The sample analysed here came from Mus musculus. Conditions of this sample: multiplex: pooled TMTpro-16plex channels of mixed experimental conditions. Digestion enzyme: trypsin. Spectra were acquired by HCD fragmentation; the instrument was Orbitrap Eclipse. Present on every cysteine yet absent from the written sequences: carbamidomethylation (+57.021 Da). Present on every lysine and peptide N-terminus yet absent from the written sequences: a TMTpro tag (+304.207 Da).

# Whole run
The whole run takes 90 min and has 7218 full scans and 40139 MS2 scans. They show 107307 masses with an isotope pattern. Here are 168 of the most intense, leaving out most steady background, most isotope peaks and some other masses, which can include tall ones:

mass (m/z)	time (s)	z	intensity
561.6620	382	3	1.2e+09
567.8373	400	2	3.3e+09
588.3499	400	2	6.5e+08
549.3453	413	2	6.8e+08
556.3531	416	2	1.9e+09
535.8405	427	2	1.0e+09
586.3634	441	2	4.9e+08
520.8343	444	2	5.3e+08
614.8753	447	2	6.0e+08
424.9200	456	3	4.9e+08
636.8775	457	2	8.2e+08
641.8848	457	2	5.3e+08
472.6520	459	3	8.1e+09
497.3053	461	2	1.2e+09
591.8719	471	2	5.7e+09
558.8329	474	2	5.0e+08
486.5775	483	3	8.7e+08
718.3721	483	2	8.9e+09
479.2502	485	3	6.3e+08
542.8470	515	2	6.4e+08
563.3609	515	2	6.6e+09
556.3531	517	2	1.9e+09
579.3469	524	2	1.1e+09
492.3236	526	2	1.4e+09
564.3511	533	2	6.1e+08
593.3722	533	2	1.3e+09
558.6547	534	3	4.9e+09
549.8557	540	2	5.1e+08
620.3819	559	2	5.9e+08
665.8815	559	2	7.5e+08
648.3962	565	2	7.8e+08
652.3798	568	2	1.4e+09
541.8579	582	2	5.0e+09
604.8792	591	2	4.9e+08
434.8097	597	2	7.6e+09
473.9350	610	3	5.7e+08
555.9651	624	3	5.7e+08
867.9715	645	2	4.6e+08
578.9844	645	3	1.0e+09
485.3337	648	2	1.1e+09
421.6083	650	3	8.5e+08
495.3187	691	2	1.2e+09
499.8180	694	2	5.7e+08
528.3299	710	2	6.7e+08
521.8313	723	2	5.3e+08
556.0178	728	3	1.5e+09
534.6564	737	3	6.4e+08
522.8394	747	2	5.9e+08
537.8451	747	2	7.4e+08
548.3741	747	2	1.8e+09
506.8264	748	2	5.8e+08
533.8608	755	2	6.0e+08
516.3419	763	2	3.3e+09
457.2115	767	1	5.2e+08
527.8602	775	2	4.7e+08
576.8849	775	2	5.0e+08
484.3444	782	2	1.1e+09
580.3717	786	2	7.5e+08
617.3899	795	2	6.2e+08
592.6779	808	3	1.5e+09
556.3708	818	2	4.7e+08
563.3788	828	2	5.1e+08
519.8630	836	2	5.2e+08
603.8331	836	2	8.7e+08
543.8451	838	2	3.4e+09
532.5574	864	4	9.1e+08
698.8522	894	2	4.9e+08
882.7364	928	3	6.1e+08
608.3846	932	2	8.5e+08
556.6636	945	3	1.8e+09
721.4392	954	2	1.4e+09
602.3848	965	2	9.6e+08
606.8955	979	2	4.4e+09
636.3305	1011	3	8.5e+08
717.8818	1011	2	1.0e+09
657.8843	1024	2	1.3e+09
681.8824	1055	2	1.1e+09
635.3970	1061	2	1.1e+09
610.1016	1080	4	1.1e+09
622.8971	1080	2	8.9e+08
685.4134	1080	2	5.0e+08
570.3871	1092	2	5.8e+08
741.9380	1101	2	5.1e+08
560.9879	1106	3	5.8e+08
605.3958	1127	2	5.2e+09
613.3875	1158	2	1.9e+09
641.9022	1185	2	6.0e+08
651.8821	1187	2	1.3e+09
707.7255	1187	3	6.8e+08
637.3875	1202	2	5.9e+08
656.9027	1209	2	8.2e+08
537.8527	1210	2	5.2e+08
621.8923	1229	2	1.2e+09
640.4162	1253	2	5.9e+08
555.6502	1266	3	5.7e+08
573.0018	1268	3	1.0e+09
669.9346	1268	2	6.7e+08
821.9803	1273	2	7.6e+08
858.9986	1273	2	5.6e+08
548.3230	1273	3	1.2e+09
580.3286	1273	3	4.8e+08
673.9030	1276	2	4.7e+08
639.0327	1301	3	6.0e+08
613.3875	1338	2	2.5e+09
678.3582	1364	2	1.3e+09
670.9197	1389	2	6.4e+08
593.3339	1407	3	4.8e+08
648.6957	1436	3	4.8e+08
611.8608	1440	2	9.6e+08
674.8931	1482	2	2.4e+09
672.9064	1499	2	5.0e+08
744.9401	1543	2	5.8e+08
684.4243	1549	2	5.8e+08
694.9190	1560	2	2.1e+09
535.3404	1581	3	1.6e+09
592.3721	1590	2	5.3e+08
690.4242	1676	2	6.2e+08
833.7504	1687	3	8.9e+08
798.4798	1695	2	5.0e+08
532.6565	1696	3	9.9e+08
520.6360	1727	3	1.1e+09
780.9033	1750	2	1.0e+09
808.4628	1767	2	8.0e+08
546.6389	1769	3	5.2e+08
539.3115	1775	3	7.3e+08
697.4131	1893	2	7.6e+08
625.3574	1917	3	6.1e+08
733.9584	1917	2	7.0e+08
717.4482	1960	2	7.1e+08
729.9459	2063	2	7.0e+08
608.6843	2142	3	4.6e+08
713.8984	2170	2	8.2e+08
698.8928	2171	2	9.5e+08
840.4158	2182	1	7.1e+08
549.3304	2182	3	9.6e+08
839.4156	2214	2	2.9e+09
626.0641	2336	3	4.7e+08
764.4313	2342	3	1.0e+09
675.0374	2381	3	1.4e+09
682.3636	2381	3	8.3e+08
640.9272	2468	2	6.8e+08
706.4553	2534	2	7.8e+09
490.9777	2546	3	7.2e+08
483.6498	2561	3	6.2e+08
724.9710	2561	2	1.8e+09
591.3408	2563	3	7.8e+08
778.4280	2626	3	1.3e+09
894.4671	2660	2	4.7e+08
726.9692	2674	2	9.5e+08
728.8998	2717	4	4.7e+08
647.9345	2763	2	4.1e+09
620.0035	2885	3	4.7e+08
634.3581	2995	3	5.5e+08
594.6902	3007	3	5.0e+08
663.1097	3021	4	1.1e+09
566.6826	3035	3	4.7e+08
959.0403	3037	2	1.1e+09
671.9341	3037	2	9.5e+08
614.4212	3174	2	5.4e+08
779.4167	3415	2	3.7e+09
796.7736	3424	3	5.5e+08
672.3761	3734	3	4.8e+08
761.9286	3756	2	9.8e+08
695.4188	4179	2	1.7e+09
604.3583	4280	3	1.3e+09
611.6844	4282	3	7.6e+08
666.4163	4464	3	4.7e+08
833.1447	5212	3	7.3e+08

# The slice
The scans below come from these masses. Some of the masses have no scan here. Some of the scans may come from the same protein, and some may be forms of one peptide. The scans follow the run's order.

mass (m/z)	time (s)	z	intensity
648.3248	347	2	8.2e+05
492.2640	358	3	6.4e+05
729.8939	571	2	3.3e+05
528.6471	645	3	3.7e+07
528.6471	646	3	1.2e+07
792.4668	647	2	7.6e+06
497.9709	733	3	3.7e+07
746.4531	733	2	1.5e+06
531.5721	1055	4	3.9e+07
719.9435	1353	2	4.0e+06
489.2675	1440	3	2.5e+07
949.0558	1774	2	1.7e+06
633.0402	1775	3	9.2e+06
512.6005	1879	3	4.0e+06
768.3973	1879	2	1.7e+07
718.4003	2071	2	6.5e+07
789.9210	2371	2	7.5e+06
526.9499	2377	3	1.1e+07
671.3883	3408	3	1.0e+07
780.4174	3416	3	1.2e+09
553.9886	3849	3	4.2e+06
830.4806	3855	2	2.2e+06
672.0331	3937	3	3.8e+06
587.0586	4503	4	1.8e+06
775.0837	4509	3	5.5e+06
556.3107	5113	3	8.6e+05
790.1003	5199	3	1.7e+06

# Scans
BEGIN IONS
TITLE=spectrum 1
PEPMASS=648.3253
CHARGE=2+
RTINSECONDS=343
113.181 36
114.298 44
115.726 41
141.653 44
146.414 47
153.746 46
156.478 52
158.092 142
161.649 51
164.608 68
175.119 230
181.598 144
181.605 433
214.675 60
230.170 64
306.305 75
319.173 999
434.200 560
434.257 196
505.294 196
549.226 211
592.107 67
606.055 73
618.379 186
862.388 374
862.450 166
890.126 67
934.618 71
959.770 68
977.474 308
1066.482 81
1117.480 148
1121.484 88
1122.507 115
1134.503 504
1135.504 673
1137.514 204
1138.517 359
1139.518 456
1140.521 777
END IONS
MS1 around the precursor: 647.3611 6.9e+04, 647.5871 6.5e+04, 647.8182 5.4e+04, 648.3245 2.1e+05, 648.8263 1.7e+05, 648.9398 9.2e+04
Sequences that fit:
  EAIEDDSGR - 99%
From: Ubiquitin carboxyl-terminal hydrolase 14 (Usp14, Q9JMA1)
Assigned peaks:
158.092	y1-17
175.119	y1
319.173	y3
434.200	y4
434.257	b1
505.294	b2
549.226	y5
618.379	b3
862.388	y8
862.450	b5
977.474	b6

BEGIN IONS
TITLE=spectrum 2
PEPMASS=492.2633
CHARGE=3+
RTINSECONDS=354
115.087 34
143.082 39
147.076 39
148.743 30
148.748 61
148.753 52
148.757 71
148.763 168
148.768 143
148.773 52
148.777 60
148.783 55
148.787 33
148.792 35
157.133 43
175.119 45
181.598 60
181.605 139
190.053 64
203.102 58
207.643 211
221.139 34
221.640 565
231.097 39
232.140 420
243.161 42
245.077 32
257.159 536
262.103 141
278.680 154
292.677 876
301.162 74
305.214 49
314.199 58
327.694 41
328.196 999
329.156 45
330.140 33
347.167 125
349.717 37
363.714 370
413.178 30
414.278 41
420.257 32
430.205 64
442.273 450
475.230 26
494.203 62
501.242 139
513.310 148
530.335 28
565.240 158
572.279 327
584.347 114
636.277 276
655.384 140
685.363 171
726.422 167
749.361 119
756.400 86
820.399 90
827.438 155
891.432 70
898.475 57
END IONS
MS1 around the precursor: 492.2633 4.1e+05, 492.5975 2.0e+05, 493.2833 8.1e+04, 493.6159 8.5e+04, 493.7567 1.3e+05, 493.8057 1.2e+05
Sequences that fit:
  HAAAALAAM[+15.9949]N[+0.9840]GR - 99%
From: Cytotoxic granule associated RNA binding protein TIA1 (Tia1, P52912)
Assigned peaks:
115.087	int(AA-28)
143.082	int(AA)
175.119	y1
221.640	b1(2+)
232.140	y2
257.159	b2(2+)
292.677	b3(2+)
305.214	intact tag
328.196	b4(2+)
329.156	y3-18
330.140	y3-17
347.167	y3
363.714	b5(2+)
414.278	a1
420.257	b6(2+)
430.205	y4-64
442.273	b1
494.203	y4
501.242	y5-64
513.310	b2
565.240	y5
572.279	y6-64
584.347	b3
636.277	y6
655.384	b4
685.363	y7-64
726.422	b5
749.361	y7
756.400	y8-64
820.399	y8
827.438	y9-64
891.432	y9
898.475	y10-64

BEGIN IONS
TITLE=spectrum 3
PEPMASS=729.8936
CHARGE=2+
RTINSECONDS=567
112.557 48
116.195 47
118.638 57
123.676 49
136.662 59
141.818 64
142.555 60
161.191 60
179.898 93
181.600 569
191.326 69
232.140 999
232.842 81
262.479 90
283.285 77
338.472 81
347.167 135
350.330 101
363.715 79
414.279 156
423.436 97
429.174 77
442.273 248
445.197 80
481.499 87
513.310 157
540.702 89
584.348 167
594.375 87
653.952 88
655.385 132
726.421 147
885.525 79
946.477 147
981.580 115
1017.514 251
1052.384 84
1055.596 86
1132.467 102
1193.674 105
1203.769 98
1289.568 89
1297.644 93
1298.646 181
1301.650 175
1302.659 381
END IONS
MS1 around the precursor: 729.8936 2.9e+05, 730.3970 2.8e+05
Compared with scan 2, the neutral mass is about 16.00 Da lighter. Recurring here: scan 2's b1, b2, b3, b4, b5, y2 and y3.
Sequences that fit:
  HAAAALAAMN[+0.9840]GR - 99%
From: Cytotoxic granule associated RNA binding protein TIA1 (Tia1, P52912)
Assigned peaks:
232.140	y2
347.167	y3
414.279	a1
442.273	b1
513.310	b2
584.348	b3
655.385	b4
726.421	b5
946.477	y10
981.580	b8
1017.514	y11

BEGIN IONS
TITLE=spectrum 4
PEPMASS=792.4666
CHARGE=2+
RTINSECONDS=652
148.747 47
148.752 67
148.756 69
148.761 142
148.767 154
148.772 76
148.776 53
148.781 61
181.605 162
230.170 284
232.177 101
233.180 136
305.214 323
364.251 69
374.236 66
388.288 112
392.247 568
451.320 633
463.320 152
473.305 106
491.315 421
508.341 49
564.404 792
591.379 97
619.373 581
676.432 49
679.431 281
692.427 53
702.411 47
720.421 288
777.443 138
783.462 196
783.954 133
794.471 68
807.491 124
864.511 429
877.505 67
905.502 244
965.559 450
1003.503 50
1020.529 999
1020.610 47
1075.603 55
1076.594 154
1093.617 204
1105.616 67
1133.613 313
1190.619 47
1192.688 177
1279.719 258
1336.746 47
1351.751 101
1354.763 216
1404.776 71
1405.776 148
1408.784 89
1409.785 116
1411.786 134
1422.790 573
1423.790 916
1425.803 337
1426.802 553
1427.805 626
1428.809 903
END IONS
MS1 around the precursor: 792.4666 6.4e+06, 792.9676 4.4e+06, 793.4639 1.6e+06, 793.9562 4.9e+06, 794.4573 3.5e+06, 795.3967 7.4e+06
Sequences that fit:
  SVQTGQDLK - 99%
From: Translation initiation factor eIF2B subunit alpha (Eif2b1, Q99LC8)
Assigned peaks:
305.214	intact tag
364.251	a1
392.247	b1
451.320	y1
463.320	a2
473.305	b2-18
491.315	b2
564.404	y2
591.379	a3
619.373	b3
679.431	y3
692.427	a4
702.411	b4-18
720.421	b4
777.443	b5
783.462	prec-18(2+)
783.954	prec-17(2+)
807.491	y4
864.511	y5
877.505	a6
905.502	b6
965.559	y6
1003.503	b7-17
1020.529	b7
1075.603	y7-18
1076.594	y7-17
1093.617	y7
1105.616	a8
1133.613	b8
1192.688	y8

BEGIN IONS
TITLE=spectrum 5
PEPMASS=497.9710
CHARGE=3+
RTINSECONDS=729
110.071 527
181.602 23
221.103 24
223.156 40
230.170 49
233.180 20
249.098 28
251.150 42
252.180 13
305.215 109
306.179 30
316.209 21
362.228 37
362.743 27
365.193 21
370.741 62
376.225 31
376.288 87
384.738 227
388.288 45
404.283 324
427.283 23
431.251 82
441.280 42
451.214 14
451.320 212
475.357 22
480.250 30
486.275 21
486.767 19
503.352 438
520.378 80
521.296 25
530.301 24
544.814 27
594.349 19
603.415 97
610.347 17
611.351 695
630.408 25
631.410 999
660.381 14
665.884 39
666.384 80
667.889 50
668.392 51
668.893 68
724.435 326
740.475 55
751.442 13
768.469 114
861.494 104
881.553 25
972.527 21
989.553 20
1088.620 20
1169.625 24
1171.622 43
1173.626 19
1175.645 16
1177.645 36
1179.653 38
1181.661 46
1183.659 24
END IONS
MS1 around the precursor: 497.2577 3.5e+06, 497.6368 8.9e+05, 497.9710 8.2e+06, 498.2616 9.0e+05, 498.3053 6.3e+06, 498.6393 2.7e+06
Sequences that fit:
  VVQHLCK - 99%
From: Protein THEM6 (Them6, Q80ZW2)
Assigned peaks:
110.071	imm(H)
223.156	int(HL-28)
251.150	int(HL)
305.215	intact tag
306.179	y2(2+)
365.193	int(VQH)
376.225	b4-17(2+)
376.288	a1
384.738	b4(2+)
404.283	b1
431.251	y4(2+)
441.280	b5(2+)
451.320	y1
475.357	a2
486.767	y5-17(2+)
503.352	b2
521.296	b6(2+)
544.814	y6(2+)
603.415	a3
611.351	y2
631.410	b3
724.435	y3
740.475	a4
751.442	b4-17
768.469	b4
861.494	y4
881.553	b5
972.527	y5-17
989.553	y5
1088.620	y6

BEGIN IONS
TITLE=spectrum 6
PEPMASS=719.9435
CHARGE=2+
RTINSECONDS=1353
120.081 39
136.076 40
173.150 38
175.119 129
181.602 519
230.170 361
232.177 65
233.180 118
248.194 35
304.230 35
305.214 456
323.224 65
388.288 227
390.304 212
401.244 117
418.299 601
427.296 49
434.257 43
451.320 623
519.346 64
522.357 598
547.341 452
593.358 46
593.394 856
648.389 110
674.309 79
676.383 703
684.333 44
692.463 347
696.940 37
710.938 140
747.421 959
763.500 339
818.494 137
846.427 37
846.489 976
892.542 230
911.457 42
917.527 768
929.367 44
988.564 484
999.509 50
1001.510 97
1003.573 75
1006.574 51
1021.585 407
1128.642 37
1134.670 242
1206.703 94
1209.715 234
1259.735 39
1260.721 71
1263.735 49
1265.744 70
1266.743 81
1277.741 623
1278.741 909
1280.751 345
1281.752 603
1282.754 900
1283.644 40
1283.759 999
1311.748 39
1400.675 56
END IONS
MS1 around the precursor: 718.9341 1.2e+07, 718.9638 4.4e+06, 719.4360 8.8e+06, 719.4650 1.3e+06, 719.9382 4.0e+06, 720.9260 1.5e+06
Sequences that fit:
  LEEAVAAK - 99%
From: Translation initiation factor eIF2B subunit alpha (Eif2b1, Q99LC8)
Assigned peaks:
305.214	intact tag
390.304	a1
418.299	b1
451.320	y1
519.346	a2
522.357	y2
547.341	b2
593.394	y3
648.389	a3
676.383	b3
692.463	y4
710.938	prec-18(2+)
747.421	b4
763.500	y5
818.494	a5
846.489	b5
892.542	y6
917.527	b6
988.564	b7
1003.573	y7-18
1021.585	y7

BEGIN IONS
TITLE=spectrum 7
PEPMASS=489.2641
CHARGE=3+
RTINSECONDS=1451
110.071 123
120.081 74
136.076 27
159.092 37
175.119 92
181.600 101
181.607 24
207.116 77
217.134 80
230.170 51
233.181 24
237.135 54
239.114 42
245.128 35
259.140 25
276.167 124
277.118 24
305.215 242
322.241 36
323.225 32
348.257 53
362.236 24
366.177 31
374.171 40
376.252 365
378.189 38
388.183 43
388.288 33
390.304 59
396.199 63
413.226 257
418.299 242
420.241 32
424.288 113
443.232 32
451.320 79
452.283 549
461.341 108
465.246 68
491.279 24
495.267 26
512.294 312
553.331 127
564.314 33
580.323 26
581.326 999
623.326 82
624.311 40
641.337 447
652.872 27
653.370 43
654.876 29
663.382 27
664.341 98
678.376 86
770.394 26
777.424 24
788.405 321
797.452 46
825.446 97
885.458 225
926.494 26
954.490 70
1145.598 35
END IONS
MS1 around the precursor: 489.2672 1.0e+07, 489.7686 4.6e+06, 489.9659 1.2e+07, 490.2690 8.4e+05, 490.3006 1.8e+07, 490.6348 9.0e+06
Sequences that fit:
  FEPFEVHTR - 99%
From: Protein THEM6 (Them6, Q80ZW2)
Assigned peaks:
110.071	imm(H)
120.081	imm(F)
175.119	y1
207.116	y3(2+)
217.134	int(PF-28)
237.135	int(VH)
239.114	int(HT)
245.128	int(PF)
259.140	y2-17
276.167	y2
277.118	int(FE)
305.215	intact tag
366.177	int(EVH)
374.171	int(EPF)
396.199	y3-17
413.226	y3
424.288	a1
443.232	y7(2+)
452.283	b1
495.267	y4-17
512.294	y4
553.331	a2
581.326	b2
623.326	y5-18
624.311	y5-17
641.337	y5
678.376	b3
770.394	y6-18
788.405	y6
797.452	a4
825.446	b4
885.458	y7
926.494	a5
954.490	b5

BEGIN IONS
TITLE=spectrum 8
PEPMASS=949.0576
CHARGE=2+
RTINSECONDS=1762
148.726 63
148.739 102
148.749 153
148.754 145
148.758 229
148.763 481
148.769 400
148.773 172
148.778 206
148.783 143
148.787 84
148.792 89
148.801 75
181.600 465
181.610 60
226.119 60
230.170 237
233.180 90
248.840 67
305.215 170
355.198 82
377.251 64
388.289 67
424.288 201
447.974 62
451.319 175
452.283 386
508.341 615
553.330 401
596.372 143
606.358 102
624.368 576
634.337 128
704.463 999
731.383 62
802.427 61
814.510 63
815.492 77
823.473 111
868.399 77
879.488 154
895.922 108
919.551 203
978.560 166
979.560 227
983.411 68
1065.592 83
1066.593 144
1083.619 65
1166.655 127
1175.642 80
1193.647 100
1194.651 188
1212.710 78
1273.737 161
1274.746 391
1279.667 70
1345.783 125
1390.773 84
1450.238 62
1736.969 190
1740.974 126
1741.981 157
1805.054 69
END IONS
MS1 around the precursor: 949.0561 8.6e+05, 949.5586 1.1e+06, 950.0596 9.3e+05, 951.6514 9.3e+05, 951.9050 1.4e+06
Sequences that fit:
  FTAPTGVSQPVGK - 99%
From: Transmembrane protein 237 (Tmem237, Q3V0J1)
Assigned peaks:
226.119	int(QP)
305.215	intact tag
355.198	int(PTGV)
424.288	a1
451.319	y1
452.283	b1
508.341	y2
553.330	b2
596.372	a3
606.358	b3-18
624.368	b3
704.463	y4
815.492	y5-17
879.488	b6
919.551	y6
978.560	b7
1065.592	b8
1175.642	b9-18
1193.647	b9
1273.737	y10

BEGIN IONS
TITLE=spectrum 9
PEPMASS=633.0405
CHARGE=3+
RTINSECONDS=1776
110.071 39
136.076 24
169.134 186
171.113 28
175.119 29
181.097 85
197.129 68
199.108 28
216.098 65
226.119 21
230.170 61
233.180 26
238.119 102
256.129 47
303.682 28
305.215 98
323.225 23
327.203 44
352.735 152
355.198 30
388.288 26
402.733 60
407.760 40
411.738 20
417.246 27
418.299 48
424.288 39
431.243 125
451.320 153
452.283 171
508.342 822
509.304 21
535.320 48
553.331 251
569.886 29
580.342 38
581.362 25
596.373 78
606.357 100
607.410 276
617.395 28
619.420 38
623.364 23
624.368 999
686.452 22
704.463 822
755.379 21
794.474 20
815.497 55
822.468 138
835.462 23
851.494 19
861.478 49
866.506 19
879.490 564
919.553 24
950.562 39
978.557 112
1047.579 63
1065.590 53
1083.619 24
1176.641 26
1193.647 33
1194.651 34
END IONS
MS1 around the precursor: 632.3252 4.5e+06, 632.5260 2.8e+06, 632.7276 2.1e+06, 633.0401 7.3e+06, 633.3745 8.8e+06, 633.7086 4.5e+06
The same neutral mass as scan 8, in a different charge state and at about the same time. Recurring here: that scan's b6, b7, b8, b9, y1, y2, y4 and y6.
Sequences that fit:
  FTAPTGVSQPVGK - 99%
From: Transmembrane protein 237 (Tmem237, Q3V0J1)
Assigned peaks:
169.134	int(PV-28)
171.113	int(PT-28)
181.097	int(PT-18)
197.129	int(PV)
199.108	int(PT)
216.098	int(SQ)
226.119	int(QP)
238.119	int(PTG-18)
256.129	int(PTG)
305.215	intact tag
352.735	y4(2+)
355.198	int(PTGV)
424.288	a1
451.320	y1
452.283	b1
508.342	y2
535.320	b2-18
553.331	b2
580.342	y9-17(2+)
596.373	a3
606.357	b3-18
607.410	y3
624.368	b3
686.452	y4-18
704.463	y4
794.474	a5
815.497	y5-17
822.468	b5
851.494	a6
861.478	b6-18
879.490	b6
919.553	y6
950.562	a7
978.557	b7
1047.579	b8-18
1065.590	b8
1193.647	b9
1194.651	b9 isotope

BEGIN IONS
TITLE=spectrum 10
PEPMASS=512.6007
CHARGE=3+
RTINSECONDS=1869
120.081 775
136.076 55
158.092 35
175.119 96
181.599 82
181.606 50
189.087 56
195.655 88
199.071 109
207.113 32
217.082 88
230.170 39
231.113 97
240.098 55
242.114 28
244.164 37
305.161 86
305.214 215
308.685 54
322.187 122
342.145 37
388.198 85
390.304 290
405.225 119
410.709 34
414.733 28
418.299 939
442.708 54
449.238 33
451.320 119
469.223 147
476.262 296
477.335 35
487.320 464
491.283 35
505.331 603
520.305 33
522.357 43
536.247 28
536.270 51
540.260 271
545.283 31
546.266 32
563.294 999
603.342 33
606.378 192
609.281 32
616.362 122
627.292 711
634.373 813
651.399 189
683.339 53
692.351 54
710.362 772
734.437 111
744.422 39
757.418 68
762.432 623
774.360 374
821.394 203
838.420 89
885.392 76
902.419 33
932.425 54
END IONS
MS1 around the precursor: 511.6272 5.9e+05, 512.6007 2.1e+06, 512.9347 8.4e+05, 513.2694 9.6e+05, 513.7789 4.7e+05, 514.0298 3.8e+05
Sequences that fit:
  ISEQFSAM[+15.9949]FR - 99%
From: Tubulin beta-6 chain (Tubb6, Q922F4)
Assigned peaks:
120.081	imm(F)
158.092	y1-17
175.119	y1
189.087	int(SE-28)
199.071	int(SE-18)
217.082	int(SE)
305.161	y2-17
305.214	intact tag
322.187	y2
390.304	a1
405.225	y3-64
418.299	b1
442.708	y7-18(2+)
469.223	y3
476.262	y4-64
477.335	a2
487.320	b2-18
505.331	b2
540.260	y4
563.294	y5-64
606.378	a3
609.281	y5-18
616.362	b3-18
627.292	y5
634.373	b3
710.362	y6-64
734.437	a4
744.422	b4-18
762.432	b4
774.360	y6
838.420	y7-64
885.392	y7-17
902.419	y7

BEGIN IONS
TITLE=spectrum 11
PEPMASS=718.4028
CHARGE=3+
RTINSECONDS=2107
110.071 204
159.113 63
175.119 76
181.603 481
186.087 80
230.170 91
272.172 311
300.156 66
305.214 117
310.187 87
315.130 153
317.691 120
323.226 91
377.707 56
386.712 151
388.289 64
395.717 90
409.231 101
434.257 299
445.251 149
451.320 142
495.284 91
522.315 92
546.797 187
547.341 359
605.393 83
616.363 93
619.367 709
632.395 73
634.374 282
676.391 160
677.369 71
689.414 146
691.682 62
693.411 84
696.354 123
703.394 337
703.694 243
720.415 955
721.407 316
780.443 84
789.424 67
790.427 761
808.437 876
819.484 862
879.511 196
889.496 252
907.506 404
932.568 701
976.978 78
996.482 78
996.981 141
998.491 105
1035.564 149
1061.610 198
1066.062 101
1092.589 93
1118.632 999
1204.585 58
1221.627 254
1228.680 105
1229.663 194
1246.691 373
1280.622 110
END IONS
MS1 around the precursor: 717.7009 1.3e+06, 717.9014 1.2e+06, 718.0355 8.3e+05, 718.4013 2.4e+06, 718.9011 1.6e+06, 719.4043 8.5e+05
Sequences that fit:
  ELSSSVQGELVTPLHPR - 99%
From: Pleckstrin homology domain-containing family G member 3 (Plekhg3, Q4VAC9)
Assigned peaks:
110.071	imm(H)
175.119	y1
186.087	int(QG)
272.172	y2
300.156	int(GEL)
305.214	intact tag
310.187	y5(2+)
315.130	int(QGE)
409.231	y3
434.257	b1
522.315	y4
547.341	b2
616.363	b3-18
619.367	y5
634.374	b3
693.411	a4
703.394	b4-18
720.415	y6
721.407	b4
780.443	a5
790.427	b5-18
808.437	b5
819.484	y7
879.511	a6
889.496	b6-18
907.506	b6
932.568	y8
1035.564	b7
1061.610	y9
1092.589	b8
1118.632	y10
1221.627	b9
1228.680	y11-18
1229.663	y11-17
1246.691	y11

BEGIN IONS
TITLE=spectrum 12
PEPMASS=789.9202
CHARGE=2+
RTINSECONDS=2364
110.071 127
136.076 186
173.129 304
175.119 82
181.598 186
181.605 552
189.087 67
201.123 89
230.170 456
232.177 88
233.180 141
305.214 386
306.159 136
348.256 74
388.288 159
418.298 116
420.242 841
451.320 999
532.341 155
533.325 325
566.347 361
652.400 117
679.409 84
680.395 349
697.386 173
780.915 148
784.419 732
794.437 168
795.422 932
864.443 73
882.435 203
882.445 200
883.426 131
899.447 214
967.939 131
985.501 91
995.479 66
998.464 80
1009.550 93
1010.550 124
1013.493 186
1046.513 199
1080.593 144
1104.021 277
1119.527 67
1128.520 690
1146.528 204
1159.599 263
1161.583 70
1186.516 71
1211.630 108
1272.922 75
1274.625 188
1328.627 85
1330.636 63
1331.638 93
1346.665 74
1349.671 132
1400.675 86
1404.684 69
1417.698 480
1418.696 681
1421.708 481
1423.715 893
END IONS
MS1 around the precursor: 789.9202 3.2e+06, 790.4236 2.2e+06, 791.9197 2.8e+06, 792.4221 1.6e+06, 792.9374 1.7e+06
Sequences that fit:
  DLFDSMDK - 99%
From: Ubiquitin carboxyl-terminal hydrolase 14 (Usp14, Q9JMA1)
Assigned peaks:
305.214	intact tag
420.242	b1
451.320	y1
533.325	b2
566.347	y2
652.400	a3
680.395	b3
697.386	y3
780.915	prec-18(2+)
784.419	y4
795.422	b4
864.443	b5-18
882.445	b5
899.447	y5
985.501	a6
995.479	b6-18
1013.493	b6
1046.513	y6
1128.520	b7
1159.599	y7

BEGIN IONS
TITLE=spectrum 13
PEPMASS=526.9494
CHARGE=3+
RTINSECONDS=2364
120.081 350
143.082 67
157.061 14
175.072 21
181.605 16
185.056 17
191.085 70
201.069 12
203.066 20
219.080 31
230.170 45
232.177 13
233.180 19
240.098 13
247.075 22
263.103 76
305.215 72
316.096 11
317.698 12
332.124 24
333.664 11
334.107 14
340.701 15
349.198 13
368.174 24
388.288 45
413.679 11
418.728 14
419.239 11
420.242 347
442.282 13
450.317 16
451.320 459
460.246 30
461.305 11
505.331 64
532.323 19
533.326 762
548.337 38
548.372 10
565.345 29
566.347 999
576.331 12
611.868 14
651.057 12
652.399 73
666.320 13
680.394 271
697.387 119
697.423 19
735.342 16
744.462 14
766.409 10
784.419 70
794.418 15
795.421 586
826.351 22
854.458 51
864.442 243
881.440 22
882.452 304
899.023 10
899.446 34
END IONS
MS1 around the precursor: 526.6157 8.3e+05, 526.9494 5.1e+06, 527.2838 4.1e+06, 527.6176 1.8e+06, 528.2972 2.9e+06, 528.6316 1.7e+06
The same neutral mass as scan 12, in a different charge state and at about the same time. Shared peaks include that scan's b3, b4, b5, y1, y2, y3, y4 and y5.
Sequences that fit:
  DLFDSMDK - 99%
From: Ubiquitin carboxyl-terminal hydrolase 14 (Usp14, Q9JMA1)
Assigned peaks:
120.081	imm(F)
175.072	int(DS-28)
185.056	int(DS-18)
191.085	int(SM-28)
201.069	int(SM-18)
203.066	int(DS)
219.080	int(SM)
247.075	int(MD)
263.103	int(FD)
305.215	intact tag
316.096	int(DSM-18)
334.107	int(DSM)
349.198	y3(2+)
420.242	b1
451.320	y1
505.331	a2
533.326	b2
548.337	y2-18
566.347	y2
652.399	a3
680.394	b3
697.387	y3
766.409	y4-18
784.419	y4
795.421	b4
854.458	a5
864.442	b5-18
881.440	y5-18
882.452	b5
899.446	y5

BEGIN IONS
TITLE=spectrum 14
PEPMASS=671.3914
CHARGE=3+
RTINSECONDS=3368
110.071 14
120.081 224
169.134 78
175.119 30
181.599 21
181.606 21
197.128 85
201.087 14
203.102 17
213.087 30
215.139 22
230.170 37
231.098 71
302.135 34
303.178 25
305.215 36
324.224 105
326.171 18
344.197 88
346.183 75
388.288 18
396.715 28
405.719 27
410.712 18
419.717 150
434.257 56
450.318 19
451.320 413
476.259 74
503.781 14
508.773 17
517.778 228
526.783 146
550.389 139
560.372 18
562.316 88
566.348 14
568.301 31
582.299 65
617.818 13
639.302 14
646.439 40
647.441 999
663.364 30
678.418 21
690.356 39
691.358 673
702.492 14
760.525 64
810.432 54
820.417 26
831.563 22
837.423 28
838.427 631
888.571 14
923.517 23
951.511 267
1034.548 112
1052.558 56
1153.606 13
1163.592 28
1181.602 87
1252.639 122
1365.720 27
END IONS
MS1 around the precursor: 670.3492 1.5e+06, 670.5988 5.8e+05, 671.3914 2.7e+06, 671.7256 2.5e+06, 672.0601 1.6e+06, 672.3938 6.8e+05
Sequences that fit:
  EQEFLTEALPVK - 99%
From: Ribonucleoside-diphosphate reductase subunit M2 (Rrm2, P11157)
Assigned peaks:
120.081	imm(F)
169.134	int(PV-28)
197.128	int(PV)
201.087	int(EA)
203.102	int(TE-28)
213.087	int(TE-18)
215.139	int(LT)
231.098	int(TE)
302.135	int(TEA)
305.215	intact tag
324.224	y3(2+)
434.257	b1
451.320	y1
550.389	y2
562.316	b2
647.441	y3
663.364	a3
691.358	b3
760.525	y4
810.432	a4
820.417	b4-18
831.563	y5
838.427	b4
923.517	a5
951.511	b5
1034.548	b6-18
1052.558	b6
1153.606	a7
1163.592	b7-18
1181.602	b7
1252.639	b8
1365.720	b9

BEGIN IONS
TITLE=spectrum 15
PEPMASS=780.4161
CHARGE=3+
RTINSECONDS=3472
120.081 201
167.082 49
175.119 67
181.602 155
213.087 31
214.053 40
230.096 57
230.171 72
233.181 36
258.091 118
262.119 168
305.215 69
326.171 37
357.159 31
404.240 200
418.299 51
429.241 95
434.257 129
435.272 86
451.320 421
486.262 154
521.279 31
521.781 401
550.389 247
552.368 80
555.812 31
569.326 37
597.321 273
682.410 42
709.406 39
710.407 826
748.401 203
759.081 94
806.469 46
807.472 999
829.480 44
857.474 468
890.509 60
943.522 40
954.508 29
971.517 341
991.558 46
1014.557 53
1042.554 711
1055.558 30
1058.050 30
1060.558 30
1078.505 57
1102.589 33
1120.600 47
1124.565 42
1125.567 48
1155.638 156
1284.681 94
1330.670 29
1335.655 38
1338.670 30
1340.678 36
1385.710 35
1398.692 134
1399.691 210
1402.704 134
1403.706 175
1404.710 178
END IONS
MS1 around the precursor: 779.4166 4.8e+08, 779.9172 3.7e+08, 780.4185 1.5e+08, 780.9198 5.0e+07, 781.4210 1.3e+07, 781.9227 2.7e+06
Sequences that fit:
  EYLFNAIETM[+15.9949]PCVK - 99%
From: Ribonucleoside-diphosphate reductase subunit M2 (Rrm2, P11157)
Assigned peaks:
120.081	imm(F)
230.096	int(PC-28)
258.091	int(PC)
262.119	int(FN)
305.215	intact tag
357.159	int(PCV)
404.240	y4(2+)
434.257	b1
451.320	y1
550.389	y2
569.326	a2
597.321	b2
682.410	a3
710.407	b3
759.081	prec-64(3+)
807.472	y4
829.480	a4
857.474	b4
890.509	y5-64
943.522	a5
954.508	y5
971.517	b5
991.558	y6-64
1014.557	a6
1042.554	b6
1055.558	y6
1120.600	y7-64
1155.638	b7
1284.681	b8

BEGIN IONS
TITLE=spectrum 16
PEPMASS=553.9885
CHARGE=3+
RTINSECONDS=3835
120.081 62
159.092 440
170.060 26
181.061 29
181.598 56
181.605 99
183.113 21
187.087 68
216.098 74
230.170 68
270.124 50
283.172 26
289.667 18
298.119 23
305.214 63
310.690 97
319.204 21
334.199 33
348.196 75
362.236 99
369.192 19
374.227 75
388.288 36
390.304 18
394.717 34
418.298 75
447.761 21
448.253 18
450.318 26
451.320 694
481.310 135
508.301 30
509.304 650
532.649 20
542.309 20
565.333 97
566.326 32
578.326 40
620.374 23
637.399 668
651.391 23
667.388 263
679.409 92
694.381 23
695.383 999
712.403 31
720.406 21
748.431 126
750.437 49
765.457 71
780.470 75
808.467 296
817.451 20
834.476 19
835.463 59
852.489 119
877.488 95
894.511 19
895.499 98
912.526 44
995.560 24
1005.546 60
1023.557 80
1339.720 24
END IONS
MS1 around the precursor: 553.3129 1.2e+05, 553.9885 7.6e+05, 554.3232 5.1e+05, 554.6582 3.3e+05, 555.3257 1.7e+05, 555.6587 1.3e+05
Sequences that fit:
  GFWLSQWK - 99%
From: Enoyl-[acyl-carrier-protein] reductase, mitochondrial (Mecr, Q9DCS3)
Assigned peaks:
120.081	imm(F)
159.092	imm(W)
216.098	int(SQ)
305.214	intact tag
310.690	y2-17(2+)
319.204	y2(2+)
362.236	b1
451.320	y1
481.310	a2
509.304	b2
620.374	y2-17
637.399	y2
667.388	a3
695.383	b3
748.431	y3-17
765.457	y3
780.470	a4
808.467	b4
834.476	y4-18
835.463	y4-17
852.489	y4
877.488	b5-18
895.499	b5
995.560	a6
1005.546	b6-18
1023.557	b6

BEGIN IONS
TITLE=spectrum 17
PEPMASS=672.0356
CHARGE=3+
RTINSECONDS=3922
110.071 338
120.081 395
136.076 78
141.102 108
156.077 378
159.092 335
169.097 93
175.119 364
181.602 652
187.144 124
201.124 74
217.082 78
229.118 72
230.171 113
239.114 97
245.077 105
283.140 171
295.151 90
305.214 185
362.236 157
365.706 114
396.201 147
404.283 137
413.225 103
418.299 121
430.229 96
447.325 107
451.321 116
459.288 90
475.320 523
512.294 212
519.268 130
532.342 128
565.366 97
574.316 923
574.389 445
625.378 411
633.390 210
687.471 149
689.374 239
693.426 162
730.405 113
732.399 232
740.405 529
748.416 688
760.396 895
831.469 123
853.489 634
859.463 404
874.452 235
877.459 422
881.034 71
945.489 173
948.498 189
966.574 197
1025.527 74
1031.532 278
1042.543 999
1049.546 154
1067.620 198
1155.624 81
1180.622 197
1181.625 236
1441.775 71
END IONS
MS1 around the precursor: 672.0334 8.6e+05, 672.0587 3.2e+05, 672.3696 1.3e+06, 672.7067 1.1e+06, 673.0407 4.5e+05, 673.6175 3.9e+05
Sequences that fit:
  PGDWVIPANAGLGTWR - 99%
From: Enoyl-[acyl-carrier-protein] reductase, mitochondrial (Mecr, Q9DCS3)
Assigned peaks:
159.092	imm(W)
175.119	y1
283.140	int(PAN)
305.214	intact tag
459.288	b2
519.268	y4
574.316	b3
689.374	y6
732.399	a4
760.396	b4
831.469	a5
859.463	b5
874.452	y8
945.489	y9
1042.543	y10
1155.624	y11

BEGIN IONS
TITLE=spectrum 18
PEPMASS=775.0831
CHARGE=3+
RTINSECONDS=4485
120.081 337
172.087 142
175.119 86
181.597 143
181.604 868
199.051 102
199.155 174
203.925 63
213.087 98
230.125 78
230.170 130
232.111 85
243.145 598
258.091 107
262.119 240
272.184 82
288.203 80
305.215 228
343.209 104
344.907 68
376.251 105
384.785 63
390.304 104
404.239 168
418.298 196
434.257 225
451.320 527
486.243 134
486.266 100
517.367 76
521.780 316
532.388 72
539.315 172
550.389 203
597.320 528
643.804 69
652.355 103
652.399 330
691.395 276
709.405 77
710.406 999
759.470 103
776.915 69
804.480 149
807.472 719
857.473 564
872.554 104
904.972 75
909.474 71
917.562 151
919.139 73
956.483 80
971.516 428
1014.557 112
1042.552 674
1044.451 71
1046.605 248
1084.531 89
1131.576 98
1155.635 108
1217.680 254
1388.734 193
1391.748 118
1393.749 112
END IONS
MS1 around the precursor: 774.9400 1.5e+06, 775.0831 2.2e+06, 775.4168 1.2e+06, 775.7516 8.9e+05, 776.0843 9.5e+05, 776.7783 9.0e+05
Compared with scan 15, this peptide measures about 16.00 Da lighter. Shared peaks include that scan's b4, b5, b6, b7, y1, y2, y4 and y4(2+).
Sequences that fit:
  EYLFNAIETMPCVK - 99%
From: Ribonucleoside-diphosphate reductase subunit M2 (Rrm2, P11157)
Assigned peaks:
120.081	imm(F)
258.091	int(PC)
262.119	int(FN)
305.215	intact tag
404.239	y4(2+)
434.257	b1
451.320	y1
550.389	y2
597.320	b2
710.406	b3
807.472	y4
857.473	b4
971.516	b5
1014.557	a6
1042.552	b6
1155.635	b7

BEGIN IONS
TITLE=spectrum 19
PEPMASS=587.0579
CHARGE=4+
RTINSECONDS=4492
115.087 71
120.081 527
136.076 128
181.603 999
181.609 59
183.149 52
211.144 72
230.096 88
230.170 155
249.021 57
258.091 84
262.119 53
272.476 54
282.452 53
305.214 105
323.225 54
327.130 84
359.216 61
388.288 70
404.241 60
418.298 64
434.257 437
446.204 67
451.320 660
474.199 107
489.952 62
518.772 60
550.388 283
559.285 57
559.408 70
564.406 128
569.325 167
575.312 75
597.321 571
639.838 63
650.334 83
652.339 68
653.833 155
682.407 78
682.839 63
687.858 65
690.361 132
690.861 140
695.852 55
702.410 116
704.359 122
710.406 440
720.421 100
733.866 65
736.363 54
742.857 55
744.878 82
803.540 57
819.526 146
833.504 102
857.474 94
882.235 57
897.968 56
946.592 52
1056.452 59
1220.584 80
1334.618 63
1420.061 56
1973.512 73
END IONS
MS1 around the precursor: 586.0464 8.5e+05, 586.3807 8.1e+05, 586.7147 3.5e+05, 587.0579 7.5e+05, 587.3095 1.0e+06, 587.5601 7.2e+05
Against scan 18, the neutral mass is about 21.98 Da heavier. Recurring here: scan 18's b1, b2, b3, b4, y1, y2 and y4(2+).
Sequences that fit:
  EYLFNAIETMPCVK, carrying a sodium ion in place of a proton (+21.982 Da) at an undetermined site - 90%
From: Ribonucleoside-diphosphate reductase subunit M2 (Rrm2, P11157)
Assigned peaks:
120.081	imm(F)
136.076	imm(Y)
230.096	int(PC-28)
258.091	int(PC)
262.119	int(FN)
305.214	intact tag
404.241	y4(2+)
434.257	b1
451.320	y1
550.388	y2
569.325	a2
597.321	b2
652.339	y8(2+)
682.407	a3
687.858	y9(2+)
710.406	b3
736.363	y10-17(2+)
744.878	y10(2+)
857.474	b4

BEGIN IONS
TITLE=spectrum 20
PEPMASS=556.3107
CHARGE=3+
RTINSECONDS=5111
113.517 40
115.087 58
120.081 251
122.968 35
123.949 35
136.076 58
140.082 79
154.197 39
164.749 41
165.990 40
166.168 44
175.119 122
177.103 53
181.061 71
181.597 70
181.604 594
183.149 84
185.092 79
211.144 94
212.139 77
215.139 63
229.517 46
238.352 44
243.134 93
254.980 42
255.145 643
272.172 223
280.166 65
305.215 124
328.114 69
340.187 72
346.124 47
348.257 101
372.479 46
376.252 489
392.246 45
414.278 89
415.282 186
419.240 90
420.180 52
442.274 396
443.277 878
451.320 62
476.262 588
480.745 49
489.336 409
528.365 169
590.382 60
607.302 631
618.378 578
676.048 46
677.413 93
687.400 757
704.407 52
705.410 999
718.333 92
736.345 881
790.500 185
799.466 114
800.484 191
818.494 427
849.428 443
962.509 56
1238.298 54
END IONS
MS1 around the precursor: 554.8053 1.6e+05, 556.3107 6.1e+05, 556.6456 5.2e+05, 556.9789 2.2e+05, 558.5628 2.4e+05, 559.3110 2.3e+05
Sequences that fit:
  ALESLIEMGFPR - 99%
From: UBX domain-containing protein 1 (Ubxn1, Q922Y1)
Assigned peaks:
120.081	imm(F)
175.119	y1
215.139	int(LE-28)
243.134	int(LE)
255.145	y2-17
272.172	y2
305.215	intact tag
348.257	a1
376.252	b1
419.240	y3
476.262	y4
489.336	b2
590.382	a3
607.302	y5
618.378	b3
677.413	a4
687.400	b4-18
705.410	b4
718.333	y6-18
736.345	y6
790.500	a5
800.484	b5-18
818.494	b5
849.428	y7
962.509	y8

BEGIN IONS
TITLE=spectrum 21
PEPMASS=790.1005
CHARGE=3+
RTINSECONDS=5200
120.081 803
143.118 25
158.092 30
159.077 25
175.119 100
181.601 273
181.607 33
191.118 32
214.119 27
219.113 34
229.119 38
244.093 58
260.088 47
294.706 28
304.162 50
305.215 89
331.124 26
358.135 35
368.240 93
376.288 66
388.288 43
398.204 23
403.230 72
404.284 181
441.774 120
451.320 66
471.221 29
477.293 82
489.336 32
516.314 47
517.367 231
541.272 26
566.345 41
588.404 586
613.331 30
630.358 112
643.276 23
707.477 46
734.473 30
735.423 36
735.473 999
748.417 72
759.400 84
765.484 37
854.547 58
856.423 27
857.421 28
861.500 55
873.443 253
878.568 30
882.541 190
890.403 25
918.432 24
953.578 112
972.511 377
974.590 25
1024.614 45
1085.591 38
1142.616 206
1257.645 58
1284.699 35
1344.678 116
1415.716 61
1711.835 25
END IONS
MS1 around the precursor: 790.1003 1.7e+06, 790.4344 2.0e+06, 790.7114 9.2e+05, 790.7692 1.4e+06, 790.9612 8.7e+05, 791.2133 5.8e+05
Sequences that fit:
  VLAFFAASDGIVNENLVER - 99%
From: Ribonucleoside-diphosphate reductase subunit M2 (Rrm2, P11157)
Assigned peaks:
120.081	imm(F)
158.092	y1-17
159.077	int(AS)
175.119	y1
191.118	int(AF-28)
214.119	int(VN)
219.113	int(AF)
229.119	int(VE)
244.093	int(NE)
260.088	int(SDG)
304.162	y2
305.215	intact tag
331.124	int(ASDG)
358.135	int(NEN)
376.288	a1
403.230	y3
404.284	b1
471.221	int(NENL)
516.314	y4
517.367	b2
588.404	b3
613.331	y5-17
630.358	y5
707.477	a4
735.473	b4
759.400	y6
854.547	a5
856.423	y7-17
857.421	y7-17 isotope
873.443	y7
882.541	b5
953.578	b6
972.511	y8
1024.614	b7
1085.591	y9
1142.616	y10
1257.645	y11
1344.678	y12
1415.716	y13

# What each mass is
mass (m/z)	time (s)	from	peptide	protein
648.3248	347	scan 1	EAIEDDSGR	Usp14
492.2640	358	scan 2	HAAAALAAM[+15.9949]N[+0.9840]GR	Tia1
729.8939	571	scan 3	HAAAALAAMN[+0.9840]GR	Tia1
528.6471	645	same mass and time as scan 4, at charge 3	SVQTGQDLK	Eif2b1
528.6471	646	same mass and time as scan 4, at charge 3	SVQTGQDLK	Eif2b1
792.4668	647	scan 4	SVQTGQDLK	Eif2b1
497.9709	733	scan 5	VVQHLCK	Them6
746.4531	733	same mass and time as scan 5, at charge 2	VVQHLCK	Them6
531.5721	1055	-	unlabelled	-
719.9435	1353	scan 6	LEEAVAAK	Eif2b1
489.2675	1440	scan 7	FEPFEVHTR	Them6
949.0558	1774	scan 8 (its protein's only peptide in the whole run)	FTAPTGVSQPVGK	Tmem237 (rests on one peptide)
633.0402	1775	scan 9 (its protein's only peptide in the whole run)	FTAPTGVSQPVGK	Tmem237 (rests on one peptide)
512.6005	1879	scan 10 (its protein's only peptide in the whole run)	ISEQFSAM[+15.9949]FR	Tubb6 (rests on one peptide)
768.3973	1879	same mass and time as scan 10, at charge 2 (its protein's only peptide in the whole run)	ISEQFSAM[+15.9949]FR	Tubb6 (rests on one peptide)
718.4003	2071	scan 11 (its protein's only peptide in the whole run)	ELSSSVQGELVTPLHPR	Plekhg3 (rests on one peptide)
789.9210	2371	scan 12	DLFDSMDK	Usp14
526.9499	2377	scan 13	DLFDSMDK	Usp14
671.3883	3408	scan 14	EQEFLTEALPVK	Rrm2
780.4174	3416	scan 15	EYLFNAIETM[+15.9949]PCVK	Rrm2
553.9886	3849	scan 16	GFWLSQWK	Mecr
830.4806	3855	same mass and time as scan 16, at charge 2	GFWLSQWK	Mecr
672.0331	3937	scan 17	PGDWVIPANAGLGTWR	Mecr
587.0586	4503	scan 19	EYLFNAIETMPCVK, carrying a sodium ion in place of a proton (+21.982 Da) at an undetermined site	Rrm2
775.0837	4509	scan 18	EYLFNAIETMPCVK	Rrm2
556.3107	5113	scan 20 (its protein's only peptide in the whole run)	ALESLIEMGFPR	Ubxn1 (rests on one peptide)
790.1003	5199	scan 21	VLAFFAASDGIVNENLVER	Rrm2

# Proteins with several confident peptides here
- Scans 1, 12 and 13: 2 peptides of Ubiquitin carboxyl-terminal hydrolase 14 (Usp14, Q9JMA1). These scans cover residues 158-165 and 216-224 of its 493 residues.
- Scans 4 and 6: 2 peptides of Translation initiation factor eIF2B subunit alpha (Eif2b1, Q99LC8). These scans cover residues 138-145 and 259-267 of its 305 residues.
- Scans 5 and 7: 2 peptides of Protein THEM6 (Them6, Q80ZW2). These scans cover residues 114-122 and 163-169 of its 207 residues.
- Scans 14, 15, 18, 19 and 21: 3 peptides of Ribonucleoside-diphosphate reductase subunit M2 (Rrm2, P11157). These scans cover residues 131-149, 192-205 and 301-312 of its 390 residues.
- Scans 16 and 17: 2 peptides of Enoyl-[acyl-carrier-protein] reductase, mitochondrial (Mecr, Q9DCS3). These scans cover residues 124-139 and 309-316 of its 373 residues.